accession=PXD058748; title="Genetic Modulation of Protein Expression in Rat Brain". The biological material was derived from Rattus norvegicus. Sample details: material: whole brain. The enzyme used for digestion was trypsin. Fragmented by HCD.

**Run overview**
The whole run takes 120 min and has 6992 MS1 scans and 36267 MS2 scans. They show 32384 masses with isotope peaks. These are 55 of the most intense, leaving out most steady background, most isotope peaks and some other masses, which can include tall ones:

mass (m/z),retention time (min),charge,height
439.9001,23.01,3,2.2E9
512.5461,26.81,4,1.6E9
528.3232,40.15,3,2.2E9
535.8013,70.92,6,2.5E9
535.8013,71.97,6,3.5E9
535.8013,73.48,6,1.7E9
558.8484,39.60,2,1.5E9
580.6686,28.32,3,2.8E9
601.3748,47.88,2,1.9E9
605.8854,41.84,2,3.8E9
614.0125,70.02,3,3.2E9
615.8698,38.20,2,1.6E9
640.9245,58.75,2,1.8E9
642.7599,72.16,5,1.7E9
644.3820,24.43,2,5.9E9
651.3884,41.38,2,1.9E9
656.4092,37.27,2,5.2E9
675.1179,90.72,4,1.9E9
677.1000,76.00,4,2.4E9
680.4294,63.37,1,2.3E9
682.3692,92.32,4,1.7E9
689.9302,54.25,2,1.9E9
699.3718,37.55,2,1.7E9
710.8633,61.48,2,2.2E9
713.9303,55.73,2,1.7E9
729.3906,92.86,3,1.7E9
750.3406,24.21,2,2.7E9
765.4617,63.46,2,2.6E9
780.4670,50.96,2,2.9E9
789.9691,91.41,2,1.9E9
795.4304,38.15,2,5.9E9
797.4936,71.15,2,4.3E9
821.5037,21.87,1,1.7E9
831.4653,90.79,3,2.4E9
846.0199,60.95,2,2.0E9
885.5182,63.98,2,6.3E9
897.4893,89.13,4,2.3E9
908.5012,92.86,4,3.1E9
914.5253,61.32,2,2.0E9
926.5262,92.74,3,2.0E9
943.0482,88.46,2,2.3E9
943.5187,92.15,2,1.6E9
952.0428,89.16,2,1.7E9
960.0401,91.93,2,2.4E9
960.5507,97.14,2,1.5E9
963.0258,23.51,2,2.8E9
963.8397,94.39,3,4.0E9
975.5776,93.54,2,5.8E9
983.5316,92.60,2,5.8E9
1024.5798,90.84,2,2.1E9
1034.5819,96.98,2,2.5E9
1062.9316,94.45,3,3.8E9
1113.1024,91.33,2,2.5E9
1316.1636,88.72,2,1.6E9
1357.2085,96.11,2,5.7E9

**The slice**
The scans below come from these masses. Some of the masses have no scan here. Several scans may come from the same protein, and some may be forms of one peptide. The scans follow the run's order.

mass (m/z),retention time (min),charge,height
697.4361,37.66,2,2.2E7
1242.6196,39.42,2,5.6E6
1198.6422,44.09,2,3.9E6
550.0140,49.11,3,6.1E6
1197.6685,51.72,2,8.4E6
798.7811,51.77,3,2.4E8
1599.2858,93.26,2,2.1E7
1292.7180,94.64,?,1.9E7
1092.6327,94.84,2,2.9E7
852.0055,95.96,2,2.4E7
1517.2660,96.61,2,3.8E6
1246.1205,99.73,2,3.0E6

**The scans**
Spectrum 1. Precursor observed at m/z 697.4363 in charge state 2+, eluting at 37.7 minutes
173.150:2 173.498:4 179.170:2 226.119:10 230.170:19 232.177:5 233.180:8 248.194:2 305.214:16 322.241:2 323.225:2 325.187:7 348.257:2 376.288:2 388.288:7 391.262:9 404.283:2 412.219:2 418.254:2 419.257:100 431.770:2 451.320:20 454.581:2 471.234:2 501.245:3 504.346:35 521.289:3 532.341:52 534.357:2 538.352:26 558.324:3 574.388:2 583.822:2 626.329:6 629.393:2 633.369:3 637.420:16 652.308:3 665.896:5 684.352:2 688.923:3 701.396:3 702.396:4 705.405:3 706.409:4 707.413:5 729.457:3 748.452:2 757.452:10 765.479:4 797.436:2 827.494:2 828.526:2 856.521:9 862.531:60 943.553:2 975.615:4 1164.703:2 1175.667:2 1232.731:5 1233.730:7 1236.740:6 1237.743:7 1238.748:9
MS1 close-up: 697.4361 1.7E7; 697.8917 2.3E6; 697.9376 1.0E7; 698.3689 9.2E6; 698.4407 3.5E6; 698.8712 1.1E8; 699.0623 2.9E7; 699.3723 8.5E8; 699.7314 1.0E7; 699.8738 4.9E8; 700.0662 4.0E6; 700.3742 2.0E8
Peak assignments: 226.119 int(PQ); 305.214 cleaved tag; 325.187 int(PQV); 391.262 a1; 412.219 int(PQVS); 419.257 b1; 431.770 y5²⁺; 451.320 y1; 504.346 a2; 532.341 b2; 538.352 y2; 629.393 b3; 637.420 y3; 688.923 p-NH3²⁺; 729.457 a4; 748.452 y4-NH3; 757.452 b4; 765.479 y4; 828.526 a5; 856.521 b5; 862.531 y5; 943.553 b6; 975.615 y6
Proposed peptide: [+304.2071]-NIPQVSK[+304.2071] (prob. 0.99)
Protein: ArfGAP with dual PH domains 1 (Adap1, A0A8I5ZRW6)

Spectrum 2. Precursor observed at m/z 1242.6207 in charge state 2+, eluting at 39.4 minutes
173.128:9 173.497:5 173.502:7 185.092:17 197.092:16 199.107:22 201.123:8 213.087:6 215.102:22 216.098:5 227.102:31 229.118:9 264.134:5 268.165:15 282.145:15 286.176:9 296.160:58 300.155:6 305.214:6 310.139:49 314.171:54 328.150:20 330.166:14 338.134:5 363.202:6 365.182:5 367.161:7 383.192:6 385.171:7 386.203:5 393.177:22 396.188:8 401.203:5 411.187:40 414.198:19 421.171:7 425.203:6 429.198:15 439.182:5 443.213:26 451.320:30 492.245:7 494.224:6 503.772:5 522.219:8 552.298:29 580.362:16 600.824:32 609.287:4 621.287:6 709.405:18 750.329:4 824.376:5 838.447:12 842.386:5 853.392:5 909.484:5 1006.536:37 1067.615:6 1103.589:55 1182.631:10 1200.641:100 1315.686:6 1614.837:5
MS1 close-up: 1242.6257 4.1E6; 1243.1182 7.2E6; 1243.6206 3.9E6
Peak assignments: 173.128 int(TV-CO); 197.092 b2-H2O; 199.107 int(TP); 201.123 int(TV); 215.102 b2; 216.098 int(TN); 227.102 int(EP); 229.118 int(VE); 282.145 int(TTP-H2O); 286.176 a3; 296.160 b3-H2O; 300.155 int(TTP); 305.214 cleaved tag; 310.139 int(PET-H2O); 314.171 b3; 328.150 int(PET); 330.166 int(TVE); 363.202 int(PPPA); 401.203 int(TTPT); 414.198 int(PTTN); 425.203 b4-H2O; 429.198 int(PETT); 443.213 b4; 451.320 y1; 492.245 int(PPPAE); 580.362 y2; 621.287 int(PPPAEE); 709.405 y3; 838.447 y4; 853.392 b8-H2O; 909.484 y5; 1006.536 y6; 1103.589 y7; 1182.631 y8-H2O; 1200.641 y8
Proposed peptide: [+42.0106]-ATVEPETTPTTNPPPAEEEK[+304.2071] (prob. 0.99)
Protein: Eukaryotic translation initiation factor 4E (Eif4e, P63074)

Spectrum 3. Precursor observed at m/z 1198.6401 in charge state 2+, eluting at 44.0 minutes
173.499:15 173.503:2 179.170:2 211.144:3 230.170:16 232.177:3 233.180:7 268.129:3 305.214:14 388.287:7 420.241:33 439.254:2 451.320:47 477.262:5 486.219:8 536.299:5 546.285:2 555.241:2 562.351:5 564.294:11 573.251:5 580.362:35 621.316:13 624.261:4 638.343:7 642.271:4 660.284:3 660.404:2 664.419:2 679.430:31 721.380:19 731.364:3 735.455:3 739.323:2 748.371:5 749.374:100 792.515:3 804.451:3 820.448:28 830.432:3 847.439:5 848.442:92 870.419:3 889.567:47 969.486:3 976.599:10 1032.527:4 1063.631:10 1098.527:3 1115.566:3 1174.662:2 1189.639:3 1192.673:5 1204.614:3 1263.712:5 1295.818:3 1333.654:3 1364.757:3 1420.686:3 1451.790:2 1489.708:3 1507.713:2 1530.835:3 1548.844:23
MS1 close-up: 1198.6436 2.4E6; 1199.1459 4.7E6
Peak assignments: 211.144 int(PI); 305.214 cleaved tag; 420.241 b1; 439.254 int(PIVE); 451.320 y1; 477.262 b2; 486.219 int(PSTAE); 536.299 a3; 546.285 b3-H2O; 562.351 y2-H2O; 564.294 b3; 573.251 int(PSTAES); 580.362 y2; 621.316 b4; 679.430 y3; 721.380 a5; 731.364 b5-H2O; 749.374 b5; 792.515 y4; 820.448 a6; 830.432 b6-H2O; 848.442 b6; 889.567 y5; 976.599 y6; 1032.527 b8; 1063.631 y7; 1115.566 b9-H2O; 1174.662 y8-H2O; 1189.639 p-H2O²⁺; 1192.673 y8; 1204.614 b10; 1263.712 y9; 1333.654 b11; 1364.757 y10; 1420.686 b12; 1451.790 y11; 1489.708 b13-H2O; 1507.713 b13; 1530.835 y12-H2O; 1548.844 y12
Proposed peptide: [+304.2071]-DGSGQVPSTAESSPIVEK[+304.2071] (prob. 0.99)
Protein: Chloride channel CLIC-like protein 1 (Clcc1, Q9WU61)

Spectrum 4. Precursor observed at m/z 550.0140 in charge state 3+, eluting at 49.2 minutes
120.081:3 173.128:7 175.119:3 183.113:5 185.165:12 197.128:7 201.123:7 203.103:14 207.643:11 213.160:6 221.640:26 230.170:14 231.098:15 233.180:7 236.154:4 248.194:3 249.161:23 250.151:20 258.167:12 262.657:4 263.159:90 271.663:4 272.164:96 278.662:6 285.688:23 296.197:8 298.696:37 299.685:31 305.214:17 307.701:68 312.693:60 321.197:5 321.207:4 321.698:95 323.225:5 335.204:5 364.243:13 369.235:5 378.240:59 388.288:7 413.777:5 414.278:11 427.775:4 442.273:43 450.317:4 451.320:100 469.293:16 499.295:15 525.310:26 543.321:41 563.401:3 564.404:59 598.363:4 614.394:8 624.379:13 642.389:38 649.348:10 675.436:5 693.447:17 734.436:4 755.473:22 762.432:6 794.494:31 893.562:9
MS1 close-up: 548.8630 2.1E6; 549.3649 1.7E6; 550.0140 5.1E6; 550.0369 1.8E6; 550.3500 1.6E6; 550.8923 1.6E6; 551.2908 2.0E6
Peak assignments: 173.128 int(TV-CO); 183.113 int(TV-H2O); 185.165 int(VL-CO); 201.123 int(TV); 203.103 int(TE-CO); 213.160 int(VL); 221.640 b1²⁺; 231.098 int(TE); 263.159 b2-H2O²⁺; 272.164 b2²⁺; 305.214 cleaved tag; 312.693 b3-H2O²⁺; 321.698 b3²⁺; 369.235 b4-H2O²⁺; 378.240 b4²⁺; 414.278 a1; 427.775 b5²⁺; 442.273 b1; 451.320 y1; 469.293 b6-H2O²⁺; 525.310 b2-H2O; 543.321 b2; 564.404 y2; 614.394 a3; 624.379 b3-H2O; 642.389 b3; 675.436 y3-H2O; 693.447 y3; 755.473 b4; 794.494 y4; 893.562 y5
Proposed peptide: [+304.2071]-HTVLVTELK[+304.2071] (prob. 0.99)
Protein: Janus kinase and microtubule interacting protein 2 (Jakmip2, A0A0G2JT21)

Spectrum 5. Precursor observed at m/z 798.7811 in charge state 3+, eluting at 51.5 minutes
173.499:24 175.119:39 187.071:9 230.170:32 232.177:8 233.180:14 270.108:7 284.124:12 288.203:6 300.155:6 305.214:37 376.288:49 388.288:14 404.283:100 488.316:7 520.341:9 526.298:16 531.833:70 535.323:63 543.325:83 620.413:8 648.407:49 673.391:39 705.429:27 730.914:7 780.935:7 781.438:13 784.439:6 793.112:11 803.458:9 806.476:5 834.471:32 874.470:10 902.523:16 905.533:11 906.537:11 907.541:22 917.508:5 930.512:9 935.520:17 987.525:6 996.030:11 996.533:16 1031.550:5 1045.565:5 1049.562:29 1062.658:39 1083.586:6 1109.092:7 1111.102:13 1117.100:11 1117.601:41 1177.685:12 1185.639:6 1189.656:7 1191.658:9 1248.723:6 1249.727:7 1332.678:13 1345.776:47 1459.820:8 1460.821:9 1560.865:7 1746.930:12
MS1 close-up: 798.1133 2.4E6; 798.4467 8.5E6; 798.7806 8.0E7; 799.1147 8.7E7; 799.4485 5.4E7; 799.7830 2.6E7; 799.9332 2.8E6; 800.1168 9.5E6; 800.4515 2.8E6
Peak assignments: 175.119 y1; 187.071 int(GE); 284.124 int(PAD); 288.203 y2; 300.155 int(LGE); 305.214 cleaved tag; 376.288 a1; 404.283 b1; 488.316 y6²⁺; 520.341 int(SK[+304.2071]); 526.298 y5-NH3; 531.833 y7²⁺; 535.323 b2; 543.325 y5; 620.413 a3; 648.407 b3; 673.391 y10²⁺; 705.429 b4; 780.935 y12²⁺; 781.438 y12²⁺ isotope; 793.112 p-NH3³⁺; 803.458 int(PADSK[+304.2071]); 806.476 a5; 834.471 b5; 917.508 b6-H2O; 930.512 y15²⁺; 935.520 b6; 987.525 y16-NH3²⁺; 996.030 y16²⁺; 996.533 y16²⁺ isotope; 1031.550 b7-H2O; 1045.565 b15-NH3²⁺; 1049.562 b7; 1062.658 y7; 1177.685 y8; 1248.723 y9; 1249.727 y9 isotope; 1332.678 b10; 1345.776 y10; 1459.820 y11; 1460.821 y11 isotope; 1560.865 y12; 1746.930 y14
Proposed peptide: [+304.2071]-VMLGETNPADSK[+304.2071]PGTIR (prob. 0.99)
Protein: Nucleoside diphosphate kinase A (Nme1, Q05982) (or a close relative)

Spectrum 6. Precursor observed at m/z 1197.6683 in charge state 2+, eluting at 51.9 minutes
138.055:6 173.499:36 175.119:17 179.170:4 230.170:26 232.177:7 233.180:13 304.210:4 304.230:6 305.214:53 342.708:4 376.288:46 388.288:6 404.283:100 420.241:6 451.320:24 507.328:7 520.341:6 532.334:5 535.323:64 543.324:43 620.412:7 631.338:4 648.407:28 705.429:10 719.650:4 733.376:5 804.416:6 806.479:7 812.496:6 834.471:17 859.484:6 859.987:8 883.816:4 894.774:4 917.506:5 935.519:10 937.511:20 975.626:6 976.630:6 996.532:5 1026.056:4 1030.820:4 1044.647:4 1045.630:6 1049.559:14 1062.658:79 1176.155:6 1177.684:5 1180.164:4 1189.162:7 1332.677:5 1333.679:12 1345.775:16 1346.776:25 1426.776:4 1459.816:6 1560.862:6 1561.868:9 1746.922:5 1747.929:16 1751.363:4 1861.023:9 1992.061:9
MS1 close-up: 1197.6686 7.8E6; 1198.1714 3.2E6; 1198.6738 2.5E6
Same neutral mass as scan 5, at another charge and at about the same time. The peaks in common include that scan's y1, y5, y7, y8, y10, y11, y12 and y14.
Peak assignments: 175.119 y1; 305.214 cleaved tag; 376.288 a1; 404.283 b1; 507.328 a2; 520.341 int(SK[+304.2071]); 535.323 b2; 543.324 y5; 620.412 a3; 648.407 b3; 705.429 b4; 806.479 a5; 834.471 b5; 917.506 b6-H2O; 935.519 b6; 975.626 y6; 976.630 y6 isotope; 1044.647 y7-H2O; 1045.630 y7-NH3; 1049.559 b7; 1062.658 y7; 1177.684 y8; 1189.162 p-NH3²⁺; 1332.677 b10; 1345.775 y10; 1346.776 y10 isotope; 1459.816 y11; 1560.862 y12; 1561.868 y12 isotope; 1746.922 y14
Proposed peptide: [+304.2071]-VMLGETNPADSK[+304.2071]PGTIR (prob. 0.99)
Protein: Nucleoside diphosphate kinase A (Nme1, Q05982) (or a close relative)

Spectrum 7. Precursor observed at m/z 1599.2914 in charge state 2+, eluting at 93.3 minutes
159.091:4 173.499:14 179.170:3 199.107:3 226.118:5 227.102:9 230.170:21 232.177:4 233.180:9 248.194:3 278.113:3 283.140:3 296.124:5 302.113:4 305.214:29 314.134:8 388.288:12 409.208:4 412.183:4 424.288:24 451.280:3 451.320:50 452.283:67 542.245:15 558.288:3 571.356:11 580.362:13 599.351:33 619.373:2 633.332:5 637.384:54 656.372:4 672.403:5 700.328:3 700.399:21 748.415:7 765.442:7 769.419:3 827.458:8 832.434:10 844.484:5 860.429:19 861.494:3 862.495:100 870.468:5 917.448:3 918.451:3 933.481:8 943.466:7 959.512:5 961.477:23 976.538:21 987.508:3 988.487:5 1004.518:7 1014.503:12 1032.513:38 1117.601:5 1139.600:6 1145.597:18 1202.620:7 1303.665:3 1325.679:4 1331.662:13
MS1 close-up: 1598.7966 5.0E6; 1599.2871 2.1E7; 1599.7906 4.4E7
Peak assignments: 159.091 imm. W; 199.107 int(EP-CO); 226.118 int(PQ); 227.102 int(EP); 278.113 int(YN); 283.140 int(PQG); 296.124 int(PES-H2O); 302.113 int(DW); 305.214 cleaved tag; 314.134 int(PES); 412.183 int(PQGE); 424.288 a1; 451.320 y1; 452.283 b1; 542.245 int(PESID); 571.356 a2; 580.362 y2; 599.351 b2; 619.373 y3-H2O; 637.384 y3; 672.403 a3; 700.399 b3; 748.415 y4-NH3; 765.442 y4; 832.434 a4; 844.484 y5-H2O; 860.429 b4; 862.495 y5; 933.481 a5; 943.466 b5-H2O; 959.512 y6-NH3; 961.477 b5; 976.538 y6; 1004.518 a6; 1014.503 b6-H2O; 1032.513 b6; 1117.601 a7; 1139.600 y7; 1145.597 b7; 1202.620 b8; 1303.665 a9; 1325.679 y8; 1331.662 b9
Proposed peptide: [+304.2071]-FFTC[+57.0215]TAIGEPESIDWYNPQGEK[+304.2071] (prob. 0.99)
Protein: Neural cell adhesion molecule 2 (Ncam2, Q6RKB3)

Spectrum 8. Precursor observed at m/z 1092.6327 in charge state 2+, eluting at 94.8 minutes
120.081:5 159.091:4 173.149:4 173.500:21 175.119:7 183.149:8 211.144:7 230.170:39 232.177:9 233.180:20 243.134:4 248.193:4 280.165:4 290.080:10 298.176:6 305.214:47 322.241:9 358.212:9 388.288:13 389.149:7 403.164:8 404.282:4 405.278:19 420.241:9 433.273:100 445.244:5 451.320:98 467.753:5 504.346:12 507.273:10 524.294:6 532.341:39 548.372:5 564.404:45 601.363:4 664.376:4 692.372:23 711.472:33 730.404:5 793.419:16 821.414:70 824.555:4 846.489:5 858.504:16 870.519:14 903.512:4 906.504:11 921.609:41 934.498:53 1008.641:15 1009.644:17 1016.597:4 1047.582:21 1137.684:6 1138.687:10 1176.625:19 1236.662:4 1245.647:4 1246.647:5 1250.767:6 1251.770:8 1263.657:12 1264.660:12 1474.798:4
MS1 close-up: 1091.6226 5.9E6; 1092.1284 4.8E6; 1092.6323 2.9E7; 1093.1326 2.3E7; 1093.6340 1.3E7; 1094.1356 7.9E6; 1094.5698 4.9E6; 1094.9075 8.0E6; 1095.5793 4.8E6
Peak assignments: 120.081 imm. F; 183.149 int(PL-CO); 211.144 int(PL); 243.134 int(EI); 280.165 int(SPL-H2O); 290.080 int(C[+57.0215]E); 298.176 int(SPL); 305.214 cleaved tag; 358.212 int(PLF); 389.149 int(VC[+57.0215]E); 403.164 int(C[+57.0215]EI); 405.278 a1; 433.273 b1; 445.244 int(SPLF); 451.320 y1; 504.346 a2; 532.341 b2; 564.404 y2; 664.376 a3; 692.372 b3; 711.472 y3; 793.419 a4; 821.414 b4; 824.555 y4; 906.504 a5; 921.609 y5; 934.498 b5; 1008.641 y6; 1009.644 y6 isotope; 1047.582 b6; 1137.684 y7; 1176.625 b7; 1245.647 b8-H2O; 1246.647 b8-H2O isotope; 1250.767 y8; 1251.770 y8 isotope; 1263.657 b8; 1264.660 b8 isotope
Proposed peptide: [+304.2071]-QVC[+57.0215]EIIESPLFLK[+304.2071] (prob. 0.99)
Protein: COP9 signalosome complex subunit 6 (Cops6, A0ABK0L7E1)

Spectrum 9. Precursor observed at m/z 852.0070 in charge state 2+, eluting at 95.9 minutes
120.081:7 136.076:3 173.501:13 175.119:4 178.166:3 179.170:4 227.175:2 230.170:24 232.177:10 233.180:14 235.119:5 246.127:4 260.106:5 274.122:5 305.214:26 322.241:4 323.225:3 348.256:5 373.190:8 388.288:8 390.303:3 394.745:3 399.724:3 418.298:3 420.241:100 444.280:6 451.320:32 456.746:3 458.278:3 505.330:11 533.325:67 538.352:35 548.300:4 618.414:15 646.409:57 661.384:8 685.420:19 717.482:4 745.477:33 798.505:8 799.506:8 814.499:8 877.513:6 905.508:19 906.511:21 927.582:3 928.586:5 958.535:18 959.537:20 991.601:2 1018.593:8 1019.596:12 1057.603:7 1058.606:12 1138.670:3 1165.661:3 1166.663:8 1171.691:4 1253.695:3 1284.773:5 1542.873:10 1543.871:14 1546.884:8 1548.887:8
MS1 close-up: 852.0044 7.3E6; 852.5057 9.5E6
Peak assignments: 120.081 imm. F; 227.175 int(LI); 246.127 int(C[+57.0215]L-CO); 260.106 int(VC[+57.0215]); 274.122 int(C[+57.0215]L); 305.214 cleaved tag; 373.190 int(IVC[+57.0215]); 420.241 b1; 451.320 y1; 505.330 a2; 533.325 b2; 538.352 y2; 618.414 a3; 646.409 b3; 685.420 y3; 717.482 a4; 745.477 b4; 798.505 y4; 877.513 a5; 905.508 b5; 906.511 b5 isotope; 958.535 y5; 959.537 y5 isotope; 1018.593 b6; 1057.603 y6; 1165.661 b7
Proposed peptide: [+304.2071]-DLIVC[+57.0215]LFSK[+304.2071] (prob. 0.99)
Protein: Unconventional myosin-Id (Myo1d, Q63357)

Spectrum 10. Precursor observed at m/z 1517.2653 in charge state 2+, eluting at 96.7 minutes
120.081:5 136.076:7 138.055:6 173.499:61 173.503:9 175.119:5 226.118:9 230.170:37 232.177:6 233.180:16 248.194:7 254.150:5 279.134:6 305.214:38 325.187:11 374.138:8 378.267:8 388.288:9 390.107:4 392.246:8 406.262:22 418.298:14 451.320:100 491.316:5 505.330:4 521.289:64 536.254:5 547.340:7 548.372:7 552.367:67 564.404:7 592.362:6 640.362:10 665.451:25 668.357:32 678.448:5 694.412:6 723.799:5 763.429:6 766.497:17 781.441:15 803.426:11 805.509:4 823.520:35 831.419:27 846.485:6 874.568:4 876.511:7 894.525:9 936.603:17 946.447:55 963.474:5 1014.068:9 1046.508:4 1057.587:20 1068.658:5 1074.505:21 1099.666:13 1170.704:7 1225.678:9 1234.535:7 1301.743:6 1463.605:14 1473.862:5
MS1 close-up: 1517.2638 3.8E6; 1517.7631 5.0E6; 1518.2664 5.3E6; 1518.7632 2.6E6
Peak assignments: 120.081 imm. F; 136.076 imm. Y; 305.214 cleaved tag; 378.267 a1; 390.107 int(C[+57.0215]ND); 406.262 b1; 451.320 y1; 521.289 b2; 552.367 y2; 640.362 a3; 665.451 y3; 668.357 b3; 766.497 y4; 803.426 a4; 805.509 y5-H2O; 823.520 y5; 831.419 b4; 936.603 y6; 946.447 b5; 1046.508 a6; 1074.505 b6; 1099.666 y7; 1170.704 y8; 1234.535 b7; 1301.743 y9; 1463.605 b9
Proposed peptide: [+304.2071]-TDFYDQC[+57.0215]NDVGLMAYLGTITK[+304.2071] (prob. 0.99)
Protein: COP9 signalosome complex subunit 6 (Cops6, A0ABK0L7E1)

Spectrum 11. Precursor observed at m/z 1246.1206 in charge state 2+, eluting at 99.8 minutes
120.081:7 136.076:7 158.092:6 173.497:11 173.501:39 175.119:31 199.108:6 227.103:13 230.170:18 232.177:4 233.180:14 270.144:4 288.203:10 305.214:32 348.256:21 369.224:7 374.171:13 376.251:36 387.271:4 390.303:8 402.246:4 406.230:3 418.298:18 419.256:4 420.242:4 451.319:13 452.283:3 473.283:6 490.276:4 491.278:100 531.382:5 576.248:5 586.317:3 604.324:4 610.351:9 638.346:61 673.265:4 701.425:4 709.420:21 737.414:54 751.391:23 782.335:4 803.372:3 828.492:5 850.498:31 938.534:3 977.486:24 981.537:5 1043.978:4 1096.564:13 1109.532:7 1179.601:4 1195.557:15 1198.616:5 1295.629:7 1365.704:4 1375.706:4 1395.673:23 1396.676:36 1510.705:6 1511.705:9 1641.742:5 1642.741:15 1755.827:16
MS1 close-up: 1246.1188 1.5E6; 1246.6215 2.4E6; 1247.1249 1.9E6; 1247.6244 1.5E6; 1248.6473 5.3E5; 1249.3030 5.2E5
Peak assignments: 120.081 imm. F; 158.092 y1-NH3; 175.119 y1; 199.108 int(PE-CO); 227.103 int(PE); 288.203 y2; 305.214 cleaved tag; 348.256 a1; 374.171 int(PEF); 376.251 b1; 402.246 y3; 473.283 y4; 491.278 b2; 576.248 int(PEFMA); 604.324 y5; 610.351 a3; 638.346 b3; 709.420 a4; 737.414 b4; 751.391 y6; 850.498 b5; 977.486 y8; 981.537 b6; 1096.564 b7; 1179.601 b8-H2O; 1195.557 y10; 1365.704 b10-H2O; 1395.673 y12; 1396.676 y12 isotope; 1510.705 y13; 1511.705 y13 isotope; 1641.742 y14
Proposed peptide: [+304.2071]-ADFVLMDTVSMPEFMANLR (prob. 0.99)
Protein: Unconventional myosin-Id (Myo1d, Q63357)

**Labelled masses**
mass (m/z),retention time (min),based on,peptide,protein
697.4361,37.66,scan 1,[+304.2071]-NIPQVSK[+304.2071],Adap1
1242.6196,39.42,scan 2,[+42.0106]-ATVEPETTPTTNPPPAEEEK[+304.2071],Eif4e
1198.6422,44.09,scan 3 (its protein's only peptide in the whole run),[+304.2071]-DGSGQVPSTAESSPIVEK[+304.2071],Clcc1 (rests on one peptide)
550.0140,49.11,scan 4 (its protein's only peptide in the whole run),[+304.2071]-HTVLVTELK[+304.2071],Jakmip2 (rests on one peptide)
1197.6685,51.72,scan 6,[+304.2071]-VMLGETNPADSK[+304.2071]PGTIR,Nme1 (or a close relative)
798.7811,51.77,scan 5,[+304.2071]-VMLGETNPADSK[+304.2071]PGTIR,Nme1 (or a close relative)
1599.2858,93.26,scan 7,[+304.2071]-FFTC[+57.0215]TAIGEPESIDWYNPQGEK[+304.2071],Ncam2
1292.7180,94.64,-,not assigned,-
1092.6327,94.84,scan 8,[+304.2071]-QVC[+57.0215]EIIESPLFLK[+304.2071],Cops6
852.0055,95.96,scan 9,[+304.2071]-DLIVC[+57.0215]LFSK[+304.2071],Myo1d
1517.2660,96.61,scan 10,[+304.2071]-TDFYDQC[+57.0215]NDVGLMAYLGTITK[+304.2071],Cops6
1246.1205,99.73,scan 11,[+304.2071]-ADFVLMDTVSMPEFMANLR,Myo1d

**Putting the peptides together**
- Scans 8 and 10: 2 peptides of COP9 signalosome complex subunit 6 (Cops6, A0ABK0L7E1). These scans cover residues 187-199 and 323-343 of its 373 residues.
- Scans 9 and 11: 2 peptides of Unconventional myosin-Id (Myo1d, Q63357). These scans cover residues 12-30 and 926-934 of its 1006 residues.